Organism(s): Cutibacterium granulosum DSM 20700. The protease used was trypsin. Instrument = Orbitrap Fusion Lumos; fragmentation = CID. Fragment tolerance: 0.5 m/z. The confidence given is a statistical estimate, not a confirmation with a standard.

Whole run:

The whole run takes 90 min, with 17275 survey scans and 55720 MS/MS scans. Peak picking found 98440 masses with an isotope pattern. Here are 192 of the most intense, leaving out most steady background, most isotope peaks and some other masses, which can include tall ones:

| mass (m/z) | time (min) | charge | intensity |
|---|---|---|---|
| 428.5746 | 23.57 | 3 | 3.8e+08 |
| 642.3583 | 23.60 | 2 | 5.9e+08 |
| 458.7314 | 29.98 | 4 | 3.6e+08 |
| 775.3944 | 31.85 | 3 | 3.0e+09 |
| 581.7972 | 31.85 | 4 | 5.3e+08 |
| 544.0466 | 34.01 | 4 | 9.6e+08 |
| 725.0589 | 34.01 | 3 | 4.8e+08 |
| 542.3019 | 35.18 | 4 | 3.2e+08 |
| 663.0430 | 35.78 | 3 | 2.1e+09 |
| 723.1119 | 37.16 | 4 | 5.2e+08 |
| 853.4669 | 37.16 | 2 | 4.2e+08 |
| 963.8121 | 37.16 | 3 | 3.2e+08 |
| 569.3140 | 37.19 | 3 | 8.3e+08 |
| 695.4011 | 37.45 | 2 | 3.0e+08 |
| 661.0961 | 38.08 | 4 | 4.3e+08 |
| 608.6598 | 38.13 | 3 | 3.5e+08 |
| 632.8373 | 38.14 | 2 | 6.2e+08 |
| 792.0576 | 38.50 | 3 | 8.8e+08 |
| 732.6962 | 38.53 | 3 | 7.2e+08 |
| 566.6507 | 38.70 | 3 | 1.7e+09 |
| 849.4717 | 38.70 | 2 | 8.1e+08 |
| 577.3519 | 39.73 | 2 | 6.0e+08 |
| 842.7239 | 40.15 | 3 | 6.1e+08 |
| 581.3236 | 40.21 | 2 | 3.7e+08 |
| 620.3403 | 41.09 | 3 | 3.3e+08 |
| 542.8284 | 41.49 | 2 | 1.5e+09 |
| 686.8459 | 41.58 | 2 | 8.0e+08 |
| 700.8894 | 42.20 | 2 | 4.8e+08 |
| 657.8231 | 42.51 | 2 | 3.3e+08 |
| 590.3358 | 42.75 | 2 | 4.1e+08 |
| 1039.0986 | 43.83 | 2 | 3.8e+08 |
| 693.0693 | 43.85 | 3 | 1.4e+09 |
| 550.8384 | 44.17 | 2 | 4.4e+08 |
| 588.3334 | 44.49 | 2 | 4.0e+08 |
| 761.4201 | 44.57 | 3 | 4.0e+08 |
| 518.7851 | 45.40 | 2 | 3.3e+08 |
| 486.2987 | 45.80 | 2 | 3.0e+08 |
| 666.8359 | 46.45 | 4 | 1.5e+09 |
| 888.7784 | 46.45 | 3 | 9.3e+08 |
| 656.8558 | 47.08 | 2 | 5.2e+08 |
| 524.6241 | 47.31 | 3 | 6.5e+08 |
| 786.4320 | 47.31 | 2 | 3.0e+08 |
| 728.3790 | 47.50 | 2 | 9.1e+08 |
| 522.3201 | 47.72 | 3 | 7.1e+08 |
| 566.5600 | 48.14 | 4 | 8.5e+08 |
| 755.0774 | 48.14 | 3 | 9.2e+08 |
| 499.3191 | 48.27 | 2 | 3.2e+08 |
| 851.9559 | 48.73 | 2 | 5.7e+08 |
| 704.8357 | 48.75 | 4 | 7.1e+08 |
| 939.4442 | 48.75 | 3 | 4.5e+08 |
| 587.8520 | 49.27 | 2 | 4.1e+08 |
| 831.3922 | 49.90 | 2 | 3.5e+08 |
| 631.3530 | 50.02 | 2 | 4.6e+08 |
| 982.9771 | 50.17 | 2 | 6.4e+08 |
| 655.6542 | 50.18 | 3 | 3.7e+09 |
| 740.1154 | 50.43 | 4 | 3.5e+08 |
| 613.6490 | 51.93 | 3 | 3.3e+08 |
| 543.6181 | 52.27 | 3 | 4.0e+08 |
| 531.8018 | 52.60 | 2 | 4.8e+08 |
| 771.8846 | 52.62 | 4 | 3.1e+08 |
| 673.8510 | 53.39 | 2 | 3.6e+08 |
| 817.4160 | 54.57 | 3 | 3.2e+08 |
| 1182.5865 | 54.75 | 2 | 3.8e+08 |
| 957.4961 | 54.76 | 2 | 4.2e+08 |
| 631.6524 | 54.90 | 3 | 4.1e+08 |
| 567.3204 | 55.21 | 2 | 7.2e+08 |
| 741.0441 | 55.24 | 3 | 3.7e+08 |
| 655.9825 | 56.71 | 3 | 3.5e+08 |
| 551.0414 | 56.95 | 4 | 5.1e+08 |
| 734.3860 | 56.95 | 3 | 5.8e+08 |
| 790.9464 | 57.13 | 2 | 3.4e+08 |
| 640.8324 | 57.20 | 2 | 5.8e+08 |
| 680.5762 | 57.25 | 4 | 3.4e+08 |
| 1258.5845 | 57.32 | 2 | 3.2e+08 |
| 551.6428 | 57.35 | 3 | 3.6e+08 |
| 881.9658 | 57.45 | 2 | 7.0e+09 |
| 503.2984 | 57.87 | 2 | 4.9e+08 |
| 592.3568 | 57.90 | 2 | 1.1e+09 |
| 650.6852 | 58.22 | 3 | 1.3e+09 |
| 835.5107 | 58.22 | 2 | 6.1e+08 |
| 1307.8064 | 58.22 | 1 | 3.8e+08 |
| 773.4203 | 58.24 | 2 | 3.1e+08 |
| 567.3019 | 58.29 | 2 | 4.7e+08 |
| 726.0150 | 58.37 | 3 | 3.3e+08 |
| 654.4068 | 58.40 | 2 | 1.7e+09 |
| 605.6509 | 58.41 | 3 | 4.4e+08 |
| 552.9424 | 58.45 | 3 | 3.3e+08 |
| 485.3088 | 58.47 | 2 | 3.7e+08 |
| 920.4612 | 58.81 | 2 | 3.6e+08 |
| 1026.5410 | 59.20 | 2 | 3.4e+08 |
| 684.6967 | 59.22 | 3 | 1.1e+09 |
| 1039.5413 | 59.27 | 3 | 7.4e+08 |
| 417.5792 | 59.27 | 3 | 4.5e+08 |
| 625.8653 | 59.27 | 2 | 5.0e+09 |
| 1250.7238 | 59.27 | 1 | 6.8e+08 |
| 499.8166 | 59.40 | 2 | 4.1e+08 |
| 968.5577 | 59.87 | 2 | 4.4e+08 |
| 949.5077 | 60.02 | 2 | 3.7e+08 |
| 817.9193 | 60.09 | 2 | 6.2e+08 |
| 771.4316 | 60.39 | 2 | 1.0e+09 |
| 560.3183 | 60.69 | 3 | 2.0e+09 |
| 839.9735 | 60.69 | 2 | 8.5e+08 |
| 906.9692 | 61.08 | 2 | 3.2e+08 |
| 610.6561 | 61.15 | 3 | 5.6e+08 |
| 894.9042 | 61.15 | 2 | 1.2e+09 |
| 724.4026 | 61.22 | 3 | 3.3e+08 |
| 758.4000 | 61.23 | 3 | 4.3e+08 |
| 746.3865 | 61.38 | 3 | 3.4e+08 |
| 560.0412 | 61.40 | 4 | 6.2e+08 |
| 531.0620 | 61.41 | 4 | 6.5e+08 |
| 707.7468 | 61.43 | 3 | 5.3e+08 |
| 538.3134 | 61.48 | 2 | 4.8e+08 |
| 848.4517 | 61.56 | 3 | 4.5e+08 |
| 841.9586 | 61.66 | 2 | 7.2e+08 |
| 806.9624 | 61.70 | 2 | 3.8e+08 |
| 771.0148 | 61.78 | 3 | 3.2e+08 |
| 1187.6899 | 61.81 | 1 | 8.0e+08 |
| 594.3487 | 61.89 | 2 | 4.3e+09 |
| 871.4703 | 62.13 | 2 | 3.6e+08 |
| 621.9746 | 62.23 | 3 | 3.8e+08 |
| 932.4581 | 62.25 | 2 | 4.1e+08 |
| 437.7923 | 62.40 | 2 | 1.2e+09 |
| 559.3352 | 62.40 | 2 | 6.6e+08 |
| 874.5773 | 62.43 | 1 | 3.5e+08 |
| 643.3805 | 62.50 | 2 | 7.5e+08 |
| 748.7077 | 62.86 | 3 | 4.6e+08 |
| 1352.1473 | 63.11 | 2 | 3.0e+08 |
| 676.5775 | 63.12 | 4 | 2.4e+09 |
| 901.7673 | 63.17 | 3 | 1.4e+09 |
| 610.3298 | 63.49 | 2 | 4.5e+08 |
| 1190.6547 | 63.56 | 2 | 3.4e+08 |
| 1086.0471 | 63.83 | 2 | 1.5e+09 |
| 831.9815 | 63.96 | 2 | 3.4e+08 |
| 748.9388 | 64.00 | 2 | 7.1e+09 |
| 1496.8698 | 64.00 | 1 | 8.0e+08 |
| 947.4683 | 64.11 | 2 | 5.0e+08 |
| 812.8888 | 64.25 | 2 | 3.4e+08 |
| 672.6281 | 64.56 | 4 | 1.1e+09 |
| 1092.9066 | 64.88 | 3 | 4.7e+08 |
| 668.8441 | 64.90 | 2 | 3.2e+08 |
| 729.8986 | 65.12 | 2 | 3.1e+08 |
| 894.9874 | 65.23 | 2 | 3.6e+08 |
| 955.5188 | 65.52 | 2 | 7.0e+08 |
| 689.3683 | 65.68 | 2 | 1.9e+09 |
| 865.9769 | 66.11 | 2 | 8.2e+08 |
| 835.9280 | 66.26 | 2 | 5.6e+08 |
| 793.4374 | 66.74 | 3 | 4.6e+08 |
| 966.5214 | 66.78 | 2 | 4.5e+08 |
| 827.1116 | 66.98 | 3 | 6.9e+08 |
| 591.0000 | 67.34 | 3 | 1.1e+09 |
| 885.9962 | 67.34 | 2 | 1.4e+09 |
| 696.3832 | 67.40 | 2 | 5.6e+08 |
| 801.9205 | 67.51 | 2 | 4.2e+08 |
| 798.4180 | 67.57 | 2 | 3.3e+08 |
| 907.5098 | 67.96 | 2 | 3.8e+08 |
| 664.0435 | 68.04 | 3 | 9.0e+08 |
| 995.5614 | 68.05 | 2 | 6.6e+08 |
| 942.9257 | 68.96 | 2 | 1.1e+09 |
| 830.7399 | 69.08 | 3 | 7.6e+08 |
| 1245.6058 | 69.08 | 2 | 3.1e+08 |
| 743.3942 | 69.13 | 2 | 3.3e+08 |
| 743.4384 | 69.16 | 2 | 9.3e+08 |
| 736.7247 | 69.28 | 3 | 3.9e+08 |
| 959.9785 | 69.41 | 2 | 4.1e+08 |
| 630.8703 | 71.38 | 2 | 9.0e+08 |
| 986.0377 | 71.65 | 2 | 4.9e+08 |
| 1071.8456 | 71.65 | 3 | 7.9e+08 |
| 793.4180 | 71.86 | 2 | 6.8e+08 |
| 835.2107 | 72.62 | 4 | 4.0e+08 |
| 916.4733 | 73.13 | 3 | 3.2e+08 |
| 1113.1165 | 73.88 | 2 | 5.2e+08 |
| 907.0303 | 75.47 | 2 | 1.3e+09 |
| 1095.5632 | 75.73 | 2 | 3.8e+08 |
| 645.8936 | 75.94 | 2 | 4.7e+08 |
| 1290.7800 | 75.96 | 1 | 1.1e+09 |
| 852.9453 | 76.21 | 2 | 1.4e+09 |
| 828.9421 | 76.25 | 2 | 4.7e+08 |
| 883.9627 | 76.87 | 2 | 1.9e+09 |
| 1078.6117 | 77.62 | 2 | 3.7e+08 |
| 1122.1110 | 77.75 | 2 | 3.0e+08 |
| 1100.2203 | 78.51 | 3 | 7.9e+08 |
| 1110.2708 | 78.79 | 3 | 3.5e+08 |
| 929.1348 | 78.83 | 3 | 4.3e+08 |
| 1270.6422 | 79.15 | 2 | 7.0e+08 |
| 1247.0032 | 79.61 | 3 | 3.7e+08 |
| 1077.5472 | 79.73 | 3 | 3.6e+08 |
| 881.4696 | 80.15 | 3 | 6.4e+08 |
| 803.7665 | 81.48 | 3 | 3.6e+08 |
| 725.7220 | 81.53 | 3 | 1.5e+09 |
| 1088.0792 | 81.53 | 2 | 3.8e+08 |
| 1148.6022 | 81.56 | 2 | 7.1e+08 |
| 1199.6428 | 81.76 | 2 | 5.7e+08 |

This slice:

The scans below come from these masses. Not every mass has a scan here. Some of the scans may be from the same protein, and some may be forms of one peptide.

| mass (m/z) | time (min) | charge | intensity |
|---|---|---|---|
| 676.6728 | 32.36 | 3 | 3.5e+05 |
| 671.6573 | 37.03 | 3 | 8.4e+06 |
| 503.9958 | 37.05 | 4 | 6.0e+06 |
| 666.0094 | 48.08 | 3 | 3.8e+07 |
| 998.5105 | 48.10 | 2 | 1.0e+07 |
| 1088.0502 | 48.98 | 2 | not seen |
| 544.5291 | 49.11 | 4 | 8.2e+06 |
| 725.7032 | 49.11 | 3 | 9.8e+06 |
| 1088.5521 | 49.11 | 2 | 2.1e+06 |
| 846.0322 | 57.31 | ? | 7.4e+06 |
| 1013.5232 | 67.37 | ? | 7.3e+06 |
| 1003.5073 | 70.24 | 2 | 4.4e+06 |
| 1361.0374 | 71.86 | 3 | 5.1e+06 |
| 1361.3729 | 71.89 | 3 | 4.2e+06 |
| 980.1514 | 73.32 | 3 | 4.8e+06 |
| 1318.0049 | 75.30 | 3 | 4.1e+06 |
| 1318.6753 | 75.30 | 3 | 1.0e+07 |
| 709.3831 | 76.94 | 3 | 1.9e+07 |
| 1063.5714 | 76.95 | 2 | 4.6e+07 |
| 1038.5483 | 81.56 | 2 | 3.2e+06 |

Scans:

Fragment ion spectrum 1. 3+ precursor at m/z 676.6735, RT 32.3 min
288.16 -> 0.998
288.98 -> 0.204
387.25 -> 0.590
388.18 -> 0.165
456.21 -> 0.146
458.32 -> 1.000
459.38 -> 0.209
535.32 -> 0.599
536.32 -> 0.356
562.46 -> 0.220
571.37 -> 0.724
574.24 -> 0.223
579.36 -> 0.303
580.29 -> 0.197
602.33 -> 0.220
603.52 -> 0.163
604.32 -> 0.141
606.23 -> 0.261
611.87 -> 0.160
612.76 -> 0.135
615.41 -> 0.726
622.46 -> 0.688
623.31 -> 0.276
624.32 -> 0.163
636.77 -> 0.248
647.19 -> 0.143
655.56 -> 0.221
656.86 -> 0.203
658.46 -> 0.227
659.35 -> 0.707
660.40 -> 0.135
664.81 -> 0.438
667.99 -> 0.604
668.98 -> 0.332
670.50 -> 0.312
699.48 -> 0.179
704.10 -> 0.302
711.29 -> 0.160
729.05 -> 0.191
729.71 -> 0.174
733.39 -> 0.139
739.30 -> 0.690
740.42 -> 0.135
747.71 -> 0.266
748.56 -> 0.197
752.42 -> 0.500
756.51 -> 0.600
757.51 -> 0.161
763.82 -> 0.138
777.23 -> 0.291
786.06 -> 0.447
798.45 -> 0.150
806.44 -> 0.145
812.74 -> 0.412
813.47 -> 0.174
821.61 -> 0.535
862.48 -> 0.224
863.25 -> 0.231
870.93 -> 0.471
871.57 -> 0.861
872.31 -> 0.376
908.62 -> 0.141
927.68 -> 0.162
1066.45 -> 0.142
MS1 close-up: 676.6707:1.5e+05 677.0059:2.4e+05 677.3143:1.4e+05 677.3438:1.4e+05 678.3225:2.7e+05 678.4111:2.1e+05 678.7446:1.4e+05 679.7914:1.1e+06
What each peak is:
288.16  y2
387.25  y3
458.32  y4
571.37  y5
699.48  y6
756.51  y7
871.57  y8
611.87  y11^2+
655.56  y12^2+
704.10  y13^2+
747.71  y14^2+
535.32  b6
622.46  b7
806.44  b9
579.36  b12^2+
636.77  b13^2+
786.06  b16^2+
821.61  b17^2+
870.93  b18^2+
927.68  b19^2+
388.18  y3 13C
459.38  y4 13C
623.31  b7 13C
757.51  y7 13C
Assignment: AGAHVVSPSGM(ox)M(ox)DGQIAVIR (prob. 99%)

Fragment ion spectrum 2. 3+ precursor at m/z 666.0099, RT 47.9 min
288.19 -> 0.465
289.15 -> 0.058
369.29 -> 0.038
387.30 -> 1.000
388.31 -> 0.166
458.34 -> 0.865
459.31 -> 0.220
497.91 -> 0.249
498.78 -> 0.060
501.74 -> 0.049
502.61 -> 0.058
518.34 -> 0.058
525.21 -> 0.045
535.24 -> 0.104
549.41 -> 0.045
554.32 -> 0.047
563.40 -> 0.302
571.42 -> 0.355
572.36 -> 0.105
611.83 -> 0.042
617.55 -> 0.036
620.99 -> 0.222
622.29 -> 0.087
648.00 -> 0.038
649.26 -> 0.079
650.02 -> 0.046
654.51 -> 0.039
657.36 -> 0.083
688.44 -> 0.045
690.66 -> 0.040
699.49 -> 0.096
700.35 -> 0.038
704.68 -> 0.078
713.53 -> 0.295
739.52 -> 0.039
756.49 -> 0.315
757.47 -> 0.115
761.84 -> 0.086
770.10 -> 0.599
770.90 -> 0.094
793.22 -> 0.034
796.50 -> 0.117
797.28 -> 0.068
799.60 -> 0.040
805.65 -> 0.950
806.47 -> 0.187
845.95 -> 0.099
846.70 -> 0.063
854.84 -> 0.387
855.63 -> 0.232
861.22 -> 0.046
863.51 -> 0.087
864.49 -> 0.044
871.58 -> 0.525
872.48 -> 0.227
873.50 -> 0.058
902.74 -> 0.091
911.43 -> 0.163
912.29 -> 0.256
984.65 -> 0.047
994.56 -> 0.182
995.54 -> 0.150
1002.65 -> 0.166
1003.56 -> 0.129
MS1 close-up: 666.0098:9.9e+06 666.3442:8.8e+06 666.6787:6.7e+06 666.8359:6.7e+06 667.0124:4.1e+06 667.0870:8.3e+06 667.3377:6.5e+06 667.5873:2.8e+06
Against scan 1, this peptide measures about 31.99 Da lighter. The peaks in common include that scan's b7, y2, y3, y4, y5, y6, y7 and y8. Shifted by that mass, divided by the ion's charge: that scan's b12^2+ to 563.40, b13^2+ to 620.99, b16^2+ to 770.10, b17^2+ to 805.65, b18^2+ to 854.84.
What each peak is:
288.19  y2
387.30  y3
458.34  y4
571.42  y5
699.49  y6
756.49  y7
871.58  y8
1002.65  y9
535.24  b6
622.29  b7
863.51  b10
994.56  b11
497.91  b11^2+
563.40  b12^2+
620.99  b13^2+
649.26  b14^2+
713.53  b15^2+
770.10  b16^2+
805.65  b17^2+
854.84  b18^2+
911.43  b19^2+
369.29  y3-H2O
739.52  y7-NH3
984.65  y9-H2O
611.83  b13-H2O^2+
796.50  b17-H2O^2+
845.95  b18-H2O^2+
388.31  y3 13C
459.31  y4 13C
572.36  y5 13C
700.35  y6 13C
757.47  y7 13C
864.49  b10 13C
872.48  y8 13C
1003.56  y9 13C
Assignment: AGAHVVSPSGMMDGQIAVIR (prob. 99%)

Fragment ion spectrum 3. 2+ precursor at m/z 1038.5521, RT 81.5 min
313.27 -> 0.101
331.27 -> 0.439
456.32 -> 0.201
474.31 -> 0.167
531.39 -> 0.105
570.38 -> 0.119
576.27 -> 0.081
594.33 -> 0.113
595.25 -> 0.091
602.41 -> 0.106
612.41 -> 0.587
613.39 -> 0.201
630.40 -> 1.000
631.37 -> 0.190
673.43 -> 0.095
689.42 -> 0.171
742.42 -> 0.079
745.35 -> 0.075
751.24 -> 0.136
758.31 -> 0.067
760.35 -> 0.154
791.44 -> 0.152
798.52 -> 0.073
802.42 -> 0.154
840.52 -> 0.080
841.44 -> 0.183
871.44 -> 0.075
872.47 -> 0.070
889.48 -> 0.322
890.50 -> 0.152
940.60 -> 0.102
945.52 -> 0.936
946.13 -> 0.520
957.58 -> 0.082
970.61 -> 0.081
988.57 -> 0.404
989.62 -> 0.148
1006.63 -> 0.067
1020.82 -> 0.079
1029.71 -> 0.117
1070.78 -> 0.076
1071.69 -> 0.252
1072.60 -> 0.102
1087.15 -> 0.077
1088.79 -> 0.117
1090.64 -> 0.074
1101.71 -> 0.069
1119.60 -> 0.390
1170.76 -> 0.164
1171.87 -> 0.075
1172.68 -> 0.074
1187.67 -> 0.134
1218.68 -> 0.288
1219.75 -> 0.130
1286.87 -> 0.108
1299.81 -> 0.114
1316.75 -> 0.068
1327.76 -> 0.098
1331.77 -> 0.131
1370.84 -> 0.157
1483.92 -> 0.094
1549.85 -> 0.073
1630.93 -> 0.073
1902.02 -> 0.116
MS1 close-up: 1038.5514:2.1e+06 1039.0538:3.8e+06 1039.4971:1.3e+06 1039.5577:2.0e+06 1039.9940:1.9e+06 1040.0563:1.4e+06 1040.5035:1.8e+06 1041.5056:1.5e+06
What each peak is:
474.31  y3
531.39  y4
602.41  y5
673.43  y6
802.42  y7
1549.85  y13
1090.64  b10
1902.02  b18
456.32  y3-H2O
1630.93  y14-H2O
612.41  a7
1029.71  p-H2O^2+
Assignment: AGADIVLTYWAIEAAGWLR (prob. 90%)

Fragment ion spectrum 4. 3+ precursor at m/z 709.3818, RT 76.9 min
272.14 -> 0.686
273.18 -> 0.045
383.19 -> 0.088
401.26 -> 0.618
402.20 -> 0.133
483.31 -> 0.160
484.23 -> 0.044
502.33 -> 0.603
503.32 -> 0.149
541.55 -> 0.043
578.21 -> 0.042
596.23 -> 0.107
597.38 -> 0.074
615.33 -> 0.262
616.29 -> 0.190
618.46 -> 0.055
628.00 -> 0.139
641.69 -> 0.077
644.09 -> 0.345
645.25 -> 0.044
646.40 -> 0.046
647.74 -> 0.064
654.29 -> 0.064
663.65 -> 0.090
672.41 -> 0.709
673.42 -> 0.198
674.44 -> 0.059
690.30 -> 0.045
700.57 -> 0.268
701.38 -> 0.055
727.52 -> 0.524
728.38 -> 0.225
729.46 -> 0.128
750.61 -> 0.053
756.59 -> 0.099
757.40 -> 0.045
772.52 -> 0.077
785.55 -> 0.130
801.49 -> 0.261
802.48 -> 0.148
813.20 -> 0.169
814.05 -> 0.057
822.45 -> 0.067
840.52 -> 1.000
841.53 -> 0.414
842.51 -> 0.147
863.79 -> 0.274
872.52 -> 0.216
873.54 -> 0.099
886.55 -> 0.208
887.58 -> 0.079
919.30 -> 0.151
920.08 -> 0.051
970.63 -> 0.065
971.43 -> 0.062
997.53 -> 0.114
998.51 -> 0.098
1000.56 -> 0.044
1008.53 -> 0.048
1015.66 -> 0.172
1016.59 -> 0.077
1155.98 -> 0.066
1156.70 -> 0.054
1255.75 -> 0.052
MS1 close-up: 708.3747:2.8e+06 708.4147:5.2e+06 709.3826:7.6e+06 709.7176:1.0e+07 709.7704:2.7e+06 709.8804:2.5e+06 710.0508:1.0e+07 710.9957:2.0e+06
What each peak is:
272.14  y2
401.26  y3
502.33  y4
615.33  y5
672.41  y6
801.49  y7
872.52  y8
644.09  y12^2+
700.57  y13^2+
886.55  y16^2+
970.63  y18^2+
483.31  b5
727.52  b7
840.52  b8
1008.53  b10
628.00  b12^2+
663.65  b13^2+
756.59  b15^2+
813.20  b16^2+
863.79  b17^2+
383.19  y3-H2O
919.30  b18-H2O^2+
402.20  y3 13C
503.32  y4 13C
673.42  y6 13C
728.38  b7 13C
802.48  y7 13C
841.53  b8 13C
873.54  y8 13C
Assignment: VSPAQLMLPAFVAEGLTEPR (prob. 99%)

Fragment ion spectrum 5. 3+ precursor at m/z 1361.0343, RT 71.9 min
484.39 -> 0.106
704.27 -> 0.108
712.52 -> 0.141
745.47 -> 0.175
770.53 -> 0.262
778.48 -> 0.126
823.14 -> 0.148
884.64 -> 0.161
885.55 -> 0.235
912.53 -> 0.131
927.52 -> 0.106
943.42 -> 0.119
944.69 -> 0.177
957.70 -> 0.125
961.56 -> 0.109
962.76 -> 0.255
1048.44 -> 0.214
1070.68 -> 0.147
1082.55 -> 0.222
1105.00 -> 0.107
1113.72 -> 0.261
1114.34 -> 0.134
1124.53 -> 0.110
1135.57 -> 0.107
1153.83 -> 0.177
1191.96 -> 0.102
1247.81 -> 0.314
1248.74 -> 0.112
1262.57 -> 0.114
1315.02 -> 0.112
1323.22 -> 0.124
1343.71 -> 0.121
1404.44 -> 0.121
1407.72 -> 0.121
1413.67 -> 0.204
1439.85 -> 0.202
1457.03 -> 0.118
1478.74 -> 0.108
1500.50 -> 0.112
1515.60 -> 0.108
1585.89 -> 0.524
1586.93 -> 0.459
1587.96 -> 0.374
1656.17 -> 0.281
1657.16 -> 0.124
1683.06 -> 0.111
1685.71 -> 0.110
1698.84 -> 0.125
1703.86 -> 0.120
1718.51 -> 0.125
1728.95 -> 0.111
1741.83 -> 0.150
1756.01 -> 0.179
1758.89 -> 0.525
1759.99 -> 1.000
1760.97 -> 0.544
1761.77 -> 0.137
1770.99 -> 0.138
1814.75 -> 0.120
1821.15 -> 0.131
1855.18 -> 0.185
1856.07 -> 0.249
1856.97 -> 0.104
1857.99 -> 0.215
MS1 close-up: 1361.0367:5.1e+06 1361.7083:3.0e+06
What each peak is:
770.53  y7
884.64  y8
1070.68  y9
1413.67  y13
1770.99  y16
1113.72  y20^2+
1191.96  y22^2+
957.70  y26^3+
712.52  b7
912.53  b9
1082.55  b11
1153.83  b12
1698.84  b17
1855.18  b19
1759.99  b34-H2O^2+
1656.17  b32^2+ or y15
1756.01  b18 or y34^2+
1856.07  b19 13C
Assignment: KLAEQAAEAGIAGIDLFGVPTEKDEIGSQAWNPEGILNK at M+1 (prob. 45%) or KLAEQAAEAGIAGIDLFGVPTEKDEIGSQ(deam)AWNPEGILNK (prob. 25%) or KLAEQAAEAGIAGIDLFGVPTEKDEIGSQAWN(deam)PEGILNK (prob. 15%)
A deamidated peptide is hard to tell from a heavier isotope of the unmodified one.

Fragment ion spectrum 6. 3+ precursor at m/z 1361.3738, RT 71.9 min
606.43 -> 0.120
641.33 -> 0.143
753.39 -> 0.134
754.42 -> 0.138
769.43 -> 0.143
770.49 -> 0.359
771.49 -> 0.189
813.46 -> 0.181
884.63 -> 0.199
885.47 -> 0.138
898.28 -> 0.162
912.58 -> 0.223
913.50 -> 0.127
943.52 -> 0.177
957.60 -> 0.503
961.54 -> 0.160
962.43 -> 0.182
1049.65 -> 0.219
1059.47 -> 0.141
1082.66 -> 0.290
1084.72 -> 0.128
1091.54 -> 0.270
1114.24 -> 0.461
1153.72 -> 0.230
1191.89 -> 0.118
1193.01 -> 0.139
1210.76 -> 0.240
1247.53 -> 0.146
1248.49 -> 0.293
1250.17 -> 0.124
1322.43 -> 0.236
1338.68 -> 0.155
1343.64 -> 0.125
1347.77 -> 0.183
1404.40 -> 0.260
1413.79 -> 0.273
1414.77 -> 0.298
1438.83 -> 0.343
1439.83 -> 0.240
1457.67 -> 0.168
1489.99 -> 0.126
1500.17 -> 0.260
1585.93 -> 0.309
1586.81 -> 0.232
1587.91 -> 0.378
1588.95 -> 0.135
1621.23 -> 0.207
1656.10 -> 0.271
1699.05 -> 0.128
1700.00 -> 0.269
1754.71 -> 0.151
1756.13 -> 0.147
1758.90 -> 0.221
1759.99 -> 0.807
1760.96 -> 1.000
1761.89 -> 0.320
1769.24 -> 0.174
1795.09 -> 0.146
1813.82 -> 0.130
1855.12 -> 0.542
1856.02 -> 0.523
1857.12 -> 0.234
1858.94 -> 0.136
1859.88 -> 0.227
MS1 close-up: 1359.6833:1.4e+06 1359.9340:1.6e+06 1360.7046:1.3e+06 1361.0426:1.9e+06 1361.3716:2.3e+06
What each peak is:
770.49  y7
1414.77  y13
1114.24  y20^2+
1322.43  y24^2+
1500.17  y28^2+
1621.23  y31^2+
641.33  b6
912.58  b9
1082.66  b11
1153.72  b12
1210.76  b13
1438.83  b15
1699.05  b17
1091.54  b22^2+
771.49  y7 13C
913.50  b9 13C
1439.83  b15 13C
Assignment: KLAEQAAEAGIAGIDLFGVPTEKDEIGSQAWN(deam)PEGILNK at M+1 (prob. 65%) or KLAEQAAEAGIAGIDLFGVPTEKDEIGSQAWNPEGILN(deam)K at M+1 (prob. 10%) or KLAEQAAEAGIAGIDLFGVPTEKDEIGSQ(deam)AWNPEGILNK at M+1 (prob. 10%)

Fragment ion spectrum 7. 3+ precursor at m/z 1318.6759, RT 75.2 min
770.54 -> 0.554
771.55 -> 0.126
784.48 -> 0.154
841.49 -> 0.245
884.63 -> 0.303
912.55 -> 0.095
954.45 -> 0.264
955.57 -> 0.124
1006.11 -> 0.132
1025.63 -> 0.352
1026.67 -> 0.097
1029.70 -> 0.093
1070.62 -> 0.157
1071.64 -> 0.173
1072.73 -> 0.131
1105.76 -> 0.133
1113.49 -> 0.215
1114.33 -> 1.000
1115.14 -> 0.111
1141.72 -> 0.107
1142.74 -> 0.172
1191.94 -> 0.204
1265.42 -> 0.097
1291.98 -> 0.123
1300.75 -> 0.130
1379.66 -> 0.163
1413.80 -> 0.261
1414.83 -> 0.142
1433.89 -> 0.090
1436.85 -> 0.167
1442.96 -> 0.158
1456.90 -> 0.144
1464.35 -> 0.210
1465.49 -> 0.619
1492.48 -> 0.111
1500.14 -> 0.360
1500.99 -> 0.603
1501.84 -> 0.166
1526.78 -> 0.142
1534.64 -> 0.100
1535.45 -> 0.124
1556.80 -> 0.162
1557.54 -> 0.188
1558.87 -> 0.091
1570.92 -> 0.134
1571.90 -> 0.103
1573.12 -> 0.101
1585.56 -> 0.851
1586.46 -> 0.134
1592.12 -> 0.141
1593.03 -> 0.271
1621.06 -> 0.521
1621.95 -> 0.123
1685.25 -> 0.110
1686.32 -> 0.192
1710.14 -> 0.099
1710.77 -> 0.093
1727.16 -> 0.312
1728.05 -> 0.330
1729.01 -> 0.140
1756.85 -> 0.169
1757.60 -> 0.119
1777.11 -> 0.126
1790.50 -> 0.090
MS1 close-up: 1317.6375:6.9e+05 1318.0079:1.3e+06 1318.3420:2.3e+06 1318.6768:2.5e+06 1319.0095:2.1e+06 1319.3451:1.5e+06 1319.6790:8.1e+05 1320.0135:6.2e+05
What each peak is:
770.54  y7
884.63  y8
1070.62  y9
1141.72  y10
1414.83  y13
1114.33  y20^2+
1379.66  y25^2+
1500.14  y28^2+
1556.80  y29^2+
1585.56  y30^2+
1621.06  y31^2+
784.48  b8
841.49  b9
1025.63  b11
1570.92  b16
1727.16  b18
912.55  b19^2+
1535.45  b30^2+
1790.50  b35^2+
771.55  y7 13C
1026.67  b11 13C
1571.90  b16 13C
1728.05  b18 13C
Assignment: LAEQAAEAGIAGIDLFGVPTEKDEIGSQ(deam)AWNPEGILNK at M+1 (prob. 65%) or LAEQAAEAGIAGIDLFGVPTEKDEIGSQAWN(deam)PEGILNK at M+1 (prob. 20%)

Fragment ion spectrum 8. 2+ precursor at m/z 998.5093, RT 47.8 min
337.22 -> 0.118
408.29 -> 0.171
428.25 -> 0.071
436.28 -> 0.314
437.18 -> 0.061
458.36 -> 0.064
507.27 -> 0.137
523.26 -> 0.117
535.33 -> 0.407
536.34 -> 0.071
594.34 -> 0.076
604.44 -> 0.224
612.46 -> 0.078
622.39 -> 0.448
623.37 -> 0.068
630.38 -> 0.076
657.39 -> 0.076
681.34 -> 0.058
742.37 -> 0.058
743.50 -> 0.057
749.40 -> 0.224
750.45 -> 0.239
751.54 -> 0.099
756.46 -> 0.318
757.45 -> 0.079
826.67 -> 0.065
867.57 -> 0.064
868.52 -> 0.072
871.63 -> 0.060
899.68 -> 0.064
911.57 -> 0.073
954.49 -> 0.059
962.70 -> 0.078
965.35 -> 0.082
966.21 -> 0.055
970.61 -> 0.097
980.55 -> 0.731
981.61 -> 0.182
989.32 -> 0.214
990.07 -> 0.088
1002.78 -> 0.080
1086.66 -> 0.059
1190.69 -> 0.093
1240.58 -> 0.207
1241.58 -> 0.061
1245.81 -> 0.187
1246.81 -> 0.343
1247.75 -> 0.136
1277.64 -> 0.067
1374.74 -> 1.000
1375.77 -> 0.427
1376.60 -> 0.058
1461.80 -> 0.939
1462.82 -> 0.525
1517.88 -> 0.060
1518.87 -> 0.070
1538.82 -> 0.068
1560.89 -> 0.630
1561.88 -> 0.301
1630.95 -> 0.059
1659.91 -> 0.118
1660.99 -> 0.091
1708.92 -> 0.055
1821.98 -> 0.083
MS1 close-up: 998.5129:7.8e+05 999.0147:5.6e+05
The same neutral mass as scan 2, in a different charge state and at about the same time. Shared peaks include scan 2's b6, b7, b19^2+, y4, y7, y8 and y9.
What each peak is:
458.36  y4
756.46  y7
871.63  y8
1002.78  y9
1190.69  y11
1277.64  y12
1374.74  y13
1461.80  y14
1560.89  y15
1659.91  y16
337.22  b4
436.28  b5
535.33  b6
622.39  b7
1240.58  b13
1538.82  b16
1708.92  b18
1821.98  b19
911.57  b19^2+
630.38  y12-H2O^2+
604.44  b7-H2O
408.29  a5
507.27  a6
594.34  a7
989.32  p-H2O^2+
437.18  b5 13C
536.34  b6 13C
623.37  b7 13C
757.45  y7 13C
1241.58  b13 13C
1375.77  y13 13C
1462.82  y14 13C
1561.88  y15 13C
1660.99  y16 13C
Assignment: AGAHVVSPSGMMDGQIAVIR (prob. 99%)

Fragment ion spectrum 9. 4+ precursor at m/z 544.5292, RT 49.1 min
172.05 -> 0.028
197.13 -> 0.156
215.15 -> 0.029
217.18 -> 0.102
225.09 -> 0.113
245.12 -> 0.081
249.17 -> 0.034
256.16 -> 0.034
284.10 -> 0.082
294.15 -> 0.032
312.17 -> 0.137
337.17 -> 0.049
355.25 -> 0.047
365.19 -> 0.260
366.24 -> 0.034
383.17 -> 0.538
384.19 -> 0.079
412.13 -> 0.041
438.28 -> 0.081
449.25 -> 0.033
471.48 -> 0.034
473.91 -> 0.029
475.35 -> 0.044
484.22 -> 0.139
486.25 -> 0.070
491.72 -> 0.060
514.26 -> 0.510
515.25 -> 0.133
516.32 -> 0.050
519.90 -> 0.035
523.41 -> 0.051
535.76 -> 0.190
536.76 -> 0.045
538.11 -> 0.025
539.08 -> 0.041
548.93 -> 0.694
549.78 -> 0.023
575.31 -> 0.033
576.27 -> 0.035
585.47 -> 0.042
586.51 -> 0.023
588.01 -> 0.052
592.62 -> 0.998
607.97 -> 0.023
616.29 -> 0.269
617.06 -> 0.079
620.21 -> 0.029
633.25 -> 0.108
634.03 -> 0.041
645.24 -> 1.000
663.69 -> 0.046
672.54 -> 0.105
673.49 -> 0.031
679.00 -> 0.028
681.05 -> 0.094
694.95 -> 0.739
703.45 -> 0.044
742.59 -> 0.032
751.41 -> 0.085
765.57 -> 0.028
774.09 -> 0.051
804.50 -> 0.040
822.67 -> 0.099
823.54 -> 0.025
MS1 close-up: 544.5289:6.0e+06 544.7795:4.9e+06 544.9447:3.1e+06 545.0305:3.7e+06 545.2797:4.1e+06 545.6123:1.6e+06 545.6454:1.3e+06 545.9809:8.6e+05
What each peak is:
475.35  y4
703.45  y6
804.50  y7
535.76  y9^2+
681.05  y11^2+
774.09  y12^2+
822.67  y13^2+
548.93  y13^3+
592.62  y14^3+
616.29  y15^3+
645.24  y16^3+
225.09  b2-H2O
312.17  b3-H2O
383.17  b4-H2O
514.26  b5-H2O
215.15  a2
384.19  b4-H2O 13C
515.25  b5-H2O 13C
Assignment: EISAMPWQYQHTLDSIKK (prob. 99%)

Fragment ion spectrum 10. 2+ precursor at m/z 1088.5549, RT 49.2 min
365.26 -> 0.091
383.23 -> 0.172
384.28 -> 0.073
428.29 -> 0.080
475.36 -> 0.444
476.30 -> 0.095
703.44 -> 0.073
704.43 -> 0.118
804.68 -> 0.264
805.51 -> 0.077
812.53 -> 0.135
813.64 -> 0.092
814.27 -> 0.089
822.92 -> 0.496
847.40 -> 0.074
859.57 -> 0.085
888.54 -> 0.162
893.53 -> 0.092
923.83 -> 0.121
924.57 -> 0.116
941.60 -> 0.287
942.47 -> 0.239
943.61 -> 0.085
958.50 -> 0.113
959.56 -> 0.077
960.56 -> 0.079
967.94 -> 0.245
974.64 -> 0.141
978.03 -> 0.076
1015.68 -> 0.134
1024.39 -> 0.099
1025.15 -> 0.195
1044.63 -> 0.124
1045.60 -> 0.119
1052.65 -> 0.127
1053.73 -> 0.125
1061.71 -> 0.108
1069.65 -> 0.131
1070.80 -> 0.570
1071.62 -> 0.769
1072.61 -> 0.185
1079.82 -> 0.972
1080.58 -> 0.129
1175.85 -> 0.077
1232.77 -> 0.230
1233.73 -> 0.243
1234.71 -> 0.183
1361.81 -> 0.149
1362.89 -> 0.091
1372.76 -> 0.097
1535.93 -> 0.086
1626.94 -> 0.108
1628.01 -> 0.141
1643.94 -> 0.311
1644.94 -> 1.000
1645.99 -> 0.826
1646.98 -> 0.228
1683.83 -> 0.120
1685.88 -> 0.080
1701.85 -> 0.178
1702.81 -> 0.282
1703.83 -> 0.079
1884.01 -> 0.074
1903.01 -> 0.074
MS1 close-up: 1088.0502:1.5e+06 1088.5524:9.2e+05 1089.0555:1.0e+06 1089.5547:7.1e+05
Compared with scan 9, this peptide measures about 1.01 Da heavier. The peaks in common include that scan's y4, y6, y7 and y13^2+.
What each peak is:
475.36  y4
703.44  y6
804.68  y7
941.60  y8
1070.80  y9
1233.73  y10
1361.81  y11
1644.94  y13
822.92  y13^2+
888.54  y14^2+
1024.39  y17^2+
1372.76  b11
1701.85  b14
1052.65  y9-H2O
1626.94  y13-H2O
383.23  b4-H2O
1683.83  b14-H2O
1884.01  b16-H2O
1079.82  p-H2O^2+
476.30  y4 13C
805.51  y7 13C
1234.71  y10 13C
1362.89  y11 13C
1645.99  y13 13C
Assignment: EISAMPWQYQ(deam)HTLDSIKK (prob. 75%) or EISAMPWQ(deam)YQHTLDSIKK (prob. 15%)

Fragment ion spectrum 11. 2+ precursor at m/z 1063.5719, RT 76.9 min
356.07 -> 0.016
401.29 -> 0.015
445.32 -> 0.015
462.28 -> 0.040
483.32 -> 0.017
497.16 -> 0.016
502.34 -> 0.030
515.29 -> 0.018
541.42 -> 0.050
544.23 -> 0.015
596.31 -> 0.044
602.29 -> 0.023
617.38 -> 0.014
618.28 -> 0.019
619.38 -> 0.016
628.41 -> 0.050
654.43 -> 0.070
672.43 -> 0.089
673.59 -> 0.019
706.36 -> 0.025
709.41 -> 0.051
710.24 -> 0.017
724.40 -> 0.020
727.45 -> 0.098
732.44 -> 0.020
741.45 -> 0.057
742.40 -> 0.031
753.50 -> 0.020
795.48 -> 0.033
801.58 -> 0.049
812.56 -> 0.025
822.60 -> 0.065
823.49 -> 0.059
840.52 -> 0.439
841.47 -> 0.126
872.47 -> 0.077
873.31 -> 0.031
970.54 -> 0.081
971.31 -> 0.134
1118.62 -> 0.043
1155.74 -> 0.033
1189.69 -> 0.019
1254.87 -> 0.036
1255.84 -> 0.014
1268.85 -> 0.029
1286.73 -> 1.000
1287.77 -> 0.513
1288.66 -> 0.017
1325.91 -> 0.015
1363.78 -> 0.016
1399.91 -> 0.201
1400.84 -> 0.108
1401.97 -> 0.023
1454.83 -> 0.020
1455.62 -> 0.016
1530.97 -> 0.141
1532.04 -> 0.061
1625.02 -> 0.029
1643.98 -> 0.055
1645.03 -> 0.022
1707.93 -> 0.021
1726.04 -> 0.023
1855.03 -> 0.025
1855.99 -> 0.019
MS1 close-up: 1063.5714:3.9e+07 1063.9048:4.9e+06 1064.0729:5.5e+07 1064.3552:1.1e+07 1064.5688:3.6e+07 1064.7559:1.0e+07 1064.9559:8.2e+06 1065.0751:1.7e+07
Same neutral mass as scan 4, in a different charge state and at about the same time. The peaks in common include that scan's b7, b8, y3, y4, y6, y7, y8 and y18^2+.
What each peak is:
401.29  y3
502.34  y4
672.43  y6
801.58  y7
872.47  y8
1118.62  y10
1286.73  y12
1399.91  y13
1530.97  y14
1643.98  y15
970.54  y18^2+
483.32  b5
596.31  b6
727.45  b7
840.52  b8
1155.74  b11
1254.87  b12
1454.83  b14
1625.02  b16
1726.04  b17
1855.03  b18
654.43  y6-H2O
1268.85  y12-H2O
709.41  b7-H2O
1707.93  b17-H2O
812.56  a8
673.59  y6 13C
710.24  b7-H2O 13C
841.47  b8 13C
873.31  y8 13C
1255.84  b12 13C
1287.77  y12 13C
1400.84  y13 13C
1532.04  y14 13C
1645.03  y15 13C
1855.99  b18 13C
Assignment: VSPAQLMLPAFVAEGLTEPR (prob. 99%)

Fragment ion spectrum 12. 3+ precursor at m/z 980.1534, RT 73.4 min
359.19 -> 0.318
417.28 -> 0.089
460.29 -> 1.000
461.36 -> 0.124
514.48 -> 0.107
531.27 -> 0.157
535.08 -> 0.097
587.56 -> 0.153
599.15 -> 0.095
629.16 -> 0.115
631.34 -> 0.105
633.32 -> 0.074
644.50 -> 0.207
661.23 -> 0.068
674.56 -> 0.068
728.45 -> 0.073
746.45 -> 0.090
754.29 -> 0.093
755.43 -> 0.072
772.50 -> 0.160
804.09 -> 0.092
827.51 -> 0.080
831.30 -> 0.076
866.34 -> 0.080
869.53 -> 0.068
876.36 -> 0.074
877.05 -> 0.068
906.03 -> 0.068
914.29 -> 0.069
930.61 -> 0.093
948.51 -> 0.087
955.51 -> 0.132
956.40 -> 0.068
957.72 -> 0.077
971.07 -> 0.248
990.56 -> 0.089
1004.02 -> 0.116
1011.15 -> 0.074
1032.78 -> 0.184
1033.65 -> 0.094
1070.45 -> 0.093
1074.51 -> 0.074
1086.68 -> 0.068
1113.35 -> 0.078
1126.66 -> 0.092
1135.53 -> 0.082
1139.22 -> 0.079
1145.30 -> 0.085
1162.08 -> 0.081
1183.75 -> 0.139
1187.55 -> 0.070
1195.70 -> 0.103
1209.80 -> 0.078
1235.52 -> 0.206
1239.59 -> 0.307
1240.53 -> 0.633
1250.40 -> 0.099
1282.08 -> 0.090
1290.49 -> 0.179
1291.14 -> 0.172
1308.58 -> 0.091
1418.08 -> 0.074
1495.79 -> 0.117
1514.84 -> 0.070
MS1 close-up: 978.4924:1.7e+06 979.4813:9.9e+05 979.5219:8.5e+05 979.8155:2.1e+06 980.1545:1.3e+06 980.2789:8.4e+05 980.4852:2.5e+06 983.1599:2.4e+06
What each peak is: no assignments
Assignment: unassigned

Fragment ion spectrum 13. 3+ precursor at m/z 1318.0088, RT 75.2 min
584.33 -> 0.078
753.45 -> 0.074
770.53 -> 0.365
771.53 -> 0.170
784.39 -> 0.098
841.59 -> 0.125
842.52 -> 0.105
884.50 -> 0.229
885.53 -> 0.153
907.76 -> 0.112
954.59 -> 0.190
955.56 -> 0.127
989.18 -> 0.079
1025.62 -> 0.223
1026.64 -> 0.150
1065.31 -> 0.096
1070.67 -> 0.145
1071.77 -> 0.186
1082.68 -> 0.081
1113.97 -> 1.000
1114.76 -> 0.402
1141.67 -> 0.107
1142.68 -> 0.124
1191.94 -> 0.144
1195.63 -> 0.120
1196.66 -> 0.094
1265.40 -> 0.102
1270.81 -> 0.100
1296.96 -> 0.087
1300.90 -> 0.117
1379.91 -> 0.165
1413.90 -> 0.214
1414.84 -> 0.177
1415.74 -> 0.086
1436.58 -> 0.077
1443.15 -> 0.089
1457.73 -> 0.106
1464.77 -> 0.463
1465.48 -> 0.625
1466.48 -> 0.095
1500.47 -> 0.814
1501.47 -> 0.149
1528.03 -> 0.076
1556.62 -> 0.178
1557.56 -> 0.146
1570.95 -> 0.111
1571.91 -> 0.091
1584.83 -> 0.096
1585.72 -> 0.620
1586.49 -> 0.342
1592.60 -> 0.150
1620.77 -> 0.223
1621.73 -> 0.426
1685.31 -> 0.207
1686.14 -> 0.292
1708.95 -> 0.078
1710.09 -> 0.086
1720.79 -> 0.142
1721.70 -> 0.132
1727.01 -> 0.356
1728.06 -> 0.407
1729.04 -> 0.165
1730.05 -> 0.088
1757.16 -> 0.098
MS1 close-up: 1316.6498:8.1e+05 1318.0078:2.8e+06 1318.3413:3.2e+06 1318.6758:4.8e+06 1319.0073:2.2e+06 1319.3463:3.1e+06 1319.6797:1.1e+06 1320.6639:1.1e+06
What each peak is:
770.53  y7
884.50  y8
1070.67  y9
1141.67  y10
1413.90  y13
1065.31  y19^2+
1113.97  y20^2+
1191.94  y22^2+
1265.40  y23^2+
1556.62  y29^2+
1584.83  y30^2+
1620.77  y31^2+
1685.31  y32^2+
1720.79  y33^2+
584.33  b6
784.39  b8
841.59  b9
954.59  b10
1025.62  b11
1082.68  b12
1195.63  b13
1570.95  b16
1727.01  b18
753.45  y7-NH3
1708.95  b18-H2O
771.53  y7 13C
885.53  y8 13C
955.56  b10 13C
1026.64  b11 13C
1196.66  b13 13C
1414.84  y13 13C
1571.91  b16 13C
1710.09  b18-H2O 13C
1728.06  b18 13C
Assignment: LAEQAAEAGIAGIDLFGVPTEKDEIGSQAWNPEGILNK (prob. 99%)

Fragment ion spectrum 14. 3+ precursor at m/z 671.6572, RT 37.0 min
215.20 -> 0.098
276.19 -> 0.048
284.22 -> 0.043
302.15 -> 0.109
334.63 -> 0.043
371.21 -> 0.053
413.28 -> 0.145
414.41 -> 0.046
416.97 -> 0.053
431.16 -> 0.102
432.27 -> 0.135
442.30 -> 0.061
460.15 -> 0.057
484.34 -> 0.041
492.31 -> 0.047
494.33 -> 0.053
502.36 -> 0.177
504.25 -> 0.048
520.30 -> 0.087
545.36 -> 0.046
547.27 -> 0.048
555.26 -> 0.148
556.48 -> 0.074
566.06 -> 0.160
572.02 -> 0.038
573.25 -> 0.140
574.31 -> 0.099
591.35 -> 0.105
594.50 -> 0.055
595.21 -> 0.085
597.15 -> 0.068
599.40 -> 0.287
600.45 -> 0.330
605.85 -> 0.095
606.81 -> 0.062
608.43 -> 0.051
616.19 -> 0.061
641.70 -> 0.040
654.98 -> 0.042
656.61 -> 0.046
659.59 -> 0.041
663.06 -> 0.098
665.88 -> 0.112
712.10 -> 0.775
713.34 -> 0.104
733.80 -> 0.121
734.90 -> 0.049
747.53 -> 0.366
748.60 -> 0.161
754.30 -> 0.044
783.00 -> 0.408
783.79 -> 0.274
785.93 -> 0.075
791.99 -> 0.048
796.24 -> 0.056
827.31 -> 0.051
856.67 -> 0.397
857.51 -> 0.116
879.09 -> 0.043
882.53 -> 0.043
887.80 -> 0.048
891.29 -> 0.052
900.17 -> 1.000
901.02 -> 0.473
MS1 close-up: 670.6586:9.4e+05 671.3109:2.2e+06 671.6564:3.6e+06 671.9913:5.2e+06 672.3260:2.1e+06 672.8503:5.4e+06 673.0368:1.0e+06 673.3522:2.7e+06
What each peak is:
432.27  y3
547.27  y4
605.85  y9^2+
712.10  y11^2+
747.53  y12^2+
783.00  y13^2+
856.67  y14^2+
900.17  y15^2+
600.45  y15^3+
215.20  b2
302.15  b3
520.30  b5
591.35  b6
733.80  b13^2+
284.22  b3-H2O
431.16  b4-H2O
502.36  b5-H2O
573.25  b6-H2O
665.88  p-H2O^3+
Assignment: TLSFAAPDRPHWSDQER (prob. 99%)

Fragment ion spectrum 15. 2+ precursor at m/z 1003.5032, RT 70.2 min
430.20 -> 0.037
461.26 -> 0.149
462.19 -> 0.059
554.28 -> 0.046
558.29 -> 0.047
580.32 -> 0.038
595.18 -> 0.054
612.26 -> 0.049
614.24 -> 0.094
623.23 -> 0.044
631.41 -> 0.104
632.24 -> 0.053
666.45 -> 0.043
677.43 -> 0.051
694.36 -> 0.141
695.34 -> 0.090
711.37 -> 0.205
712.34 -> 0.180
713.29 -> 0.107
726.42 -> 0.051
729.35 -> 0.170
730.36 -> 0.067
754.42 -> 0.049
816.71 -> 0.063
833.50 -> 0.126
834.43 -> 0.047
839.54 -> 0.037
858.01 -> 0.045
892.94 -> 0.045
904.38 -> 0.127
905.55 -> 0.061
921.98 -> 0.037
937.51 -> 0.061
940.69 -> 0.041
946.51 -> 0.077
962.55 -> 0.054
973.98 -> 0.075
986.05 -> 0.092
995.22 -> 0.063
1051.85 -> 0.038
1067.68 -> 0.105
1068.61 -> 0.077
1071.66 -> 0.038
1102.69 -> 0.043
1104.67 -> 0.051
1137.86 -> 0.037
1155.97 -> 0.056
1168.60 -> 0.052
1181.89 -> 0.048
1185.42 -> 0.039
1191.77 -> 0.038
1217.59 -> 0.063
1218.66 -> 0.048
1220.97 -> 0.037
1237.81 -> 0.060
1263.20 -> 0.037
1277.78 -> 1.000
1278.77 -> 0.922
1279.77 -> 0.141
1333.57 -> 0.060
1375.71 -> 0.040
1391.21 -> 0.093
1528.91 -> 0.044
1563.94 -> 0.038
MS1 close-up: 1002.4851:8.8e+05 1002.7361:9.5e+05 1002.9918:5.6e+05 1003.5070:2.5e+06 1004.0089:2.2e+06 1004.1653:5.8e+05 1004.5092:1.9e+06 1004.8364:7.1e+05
What each peak is:
461.26  y4
631.41  y6
833.50  y8
904.38  y9
1067.68  y10
1277.78  y12
839.54  y16^2+
729.35  b7
1102.69  b10
1375.71  b13
614.24  y6-NH3
711.37  b7-H2O
1528.91  b15-NH3
462.19  y4 13C
632.24  y6 13C
730.36  b7 13C
834.43  y8 13C
905.55  y9 13C
1068.61  y10 13C
1278.77  y12 13C
Assignment: VDNDATLPLYAAMAVSQAR (prob. 90%)

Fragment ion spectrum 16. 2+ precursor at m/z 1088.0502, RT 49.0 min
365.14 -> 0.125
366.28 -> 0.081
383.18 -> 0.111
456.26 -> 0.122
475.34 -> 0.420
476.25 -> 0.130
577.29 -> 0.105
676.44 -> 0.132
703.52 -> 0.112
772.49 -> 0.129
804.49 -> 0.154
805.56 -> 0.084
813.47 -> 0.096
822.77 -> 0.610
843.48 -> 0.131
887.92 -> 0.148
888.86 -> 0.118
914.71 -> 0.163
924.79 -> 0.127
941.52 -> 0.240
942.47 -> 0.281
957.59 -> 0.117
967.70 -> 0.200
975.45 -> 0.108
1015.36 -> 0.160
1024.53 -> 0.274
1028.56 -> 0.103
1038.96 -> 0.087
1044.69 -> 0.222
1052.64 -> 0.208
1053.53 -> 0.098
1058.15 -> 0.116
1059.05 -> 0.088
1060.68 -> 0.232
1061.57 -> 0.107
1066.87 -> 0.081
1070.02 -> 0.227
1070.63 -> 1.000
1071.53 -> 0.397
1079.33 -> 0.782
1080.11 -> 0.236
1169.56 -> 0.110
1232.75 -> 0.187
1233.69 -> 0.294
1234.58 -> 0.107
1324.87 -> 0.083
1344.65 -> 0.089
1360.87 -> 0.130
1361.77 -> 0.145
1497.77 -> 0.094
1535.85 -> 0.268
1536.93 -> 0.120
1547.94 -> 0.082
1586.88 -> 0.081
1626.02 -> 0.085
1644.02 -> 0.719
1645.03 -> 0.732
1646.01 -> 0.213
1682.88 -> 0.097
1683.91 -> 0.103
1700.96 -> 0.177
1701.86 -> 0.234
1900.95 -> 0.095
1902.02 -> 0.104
The same neutral mass as scan 9, in a different charge state and at about the same time. The peaks in common include that scan's y4, y6, y7 and y13^2+.
What each peak is:
475.34  y4
703.52  y6
804.49  y7
941.52  y8
1232.75  y10
1360.87  y11
1644.02  y13
822.77  y13^2+
1700.96  b14
1900.95  b16
1052.64  y9-NH3
383.18  b4-H2O
1682.88  b14-H2O
1079.33  p-H2O^2+
476.25  y4 13C
805.56  y7 13C
1053.53  y9-NH3 13C
1645.03  y13 13C
1683.91  b14-H2O 13C
1902.02  b16 13C
Assignment: EISAMPWQYQHTLDSIKK (prob. 99%)

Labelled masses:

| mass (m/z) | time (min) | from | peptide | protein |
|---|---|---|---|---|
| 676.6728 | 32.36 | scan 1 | AGAHVVSPSGM(ox)M(ox)DGQIAVIR | Delta-aminolevulinic acid dehydratase (A0A9X5LVK6) |
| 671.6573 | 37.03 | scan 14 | TLSFAAPDRPHWSDQER | branched-chain-amino-acid transaminase (U1FEV9) |
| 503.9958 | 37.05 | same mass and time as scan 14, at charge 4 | TLSFAAPDRPHWSDQER | branched-chain-amino-acid transaminase (U1FEV9) |
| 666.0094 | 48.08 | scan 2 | AGAHVVSPSGMMDGQIAVIR | Delta-aminolevulinic acid dehydratase (A0A9X5LVK6) |
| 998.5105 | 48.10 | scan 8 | AGAHVVSPSGMMDGQIAVIR | Delta-aminolevulinic acid dehydratase (A0A9X5LVK6) |
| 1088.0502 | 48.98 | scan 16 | EISAMPWQYQHTLDSIKK | Delta-aminolevulinic acid dehydratase (A0A9X5LVK6) |
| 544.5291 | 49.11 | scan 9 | EISAMPWQYQHTLDSIKK | Delta-aminolevulinic acid dehydratase (A0A9X5LVK6) |
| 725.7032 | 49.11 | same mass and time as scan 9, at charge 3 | EISAMPWQYQHTLDSIKK | Delta-aminolevulinic acid dehydratase (A0A9X5LVK6) |
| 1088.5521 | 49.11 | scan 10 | EISAMPWQYQ(deam)HTLDSIKK (uncertain) | Delta-aminolevulinic acid dehydratase (A0A9X5LVK6) |
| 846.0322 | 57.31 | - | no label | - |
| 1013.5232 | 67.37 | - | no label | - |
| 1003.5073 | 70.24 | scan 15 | VDNDATLPLYAAMAVSQAR | Delta-aminolevulinic acid dehydratase (A0A9X5LVK6) |
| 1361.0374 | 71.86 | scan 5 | KLAEQAAEAGIAGIDLFGVPTEKDEIGSQAWNPEGILNK at M+1 (uncertain) | Delta-aminolevulinic acid dehydratase (A0A9X5LVK6) |
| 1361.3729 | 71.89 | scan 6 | KLAEQAAEAGIAGIDLFGVPTEKDEIGSQAWN(deam)PEGILNK at M+1 (uncertain) | Delta-aminolevulinic acid dehydratase (A0A9X5LVK6) |
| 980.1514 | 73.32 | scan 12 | no label | - |
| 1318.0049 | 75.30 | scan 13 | LAEQAAEAGIAGIDLFGVPTEKDEIGSQAWNPEGILNK | Delta-aminolevulinic acid dehydratase (A0A9X5LVK6) |
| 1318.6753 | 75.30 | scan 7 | LAEQAAEAGIAGIDLFGVPTEKDEIGSQ(deam)AWNPEGILNK at M+1 (uncertain) | Delta-aminolevulinic acid dehydratase (A0A9X5LVK6) |
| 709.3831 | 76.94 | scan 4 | VSPAQLMLPAFVAEGLTEPR | Delta-aminolevulinic acid dehydratase (A0A9X5LVK6) |
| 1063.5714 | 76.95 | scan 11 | VSPAQLMLPAFVAEGLTEPR | Delta-aminolevulinic acid dehydratase (A0A9X5LVK6) |
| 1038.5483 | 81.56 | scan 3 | AGADIVLTYWAIEAAGWLR | Delta-aminolevulinic acid dehydratase (A0A9X5LVK6) |

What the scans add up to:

- Scans 1, 2, 3, 4, 5, 6, 7, 8, 9, 10, 11, 13, 15 and 16: 7 peptides of Delta-aminolevulinic acid dehydratase (L860_00420, A0A9X5LVK6). These scans cover residues 10-85, 124-162 and 290-308 of its 311 residues.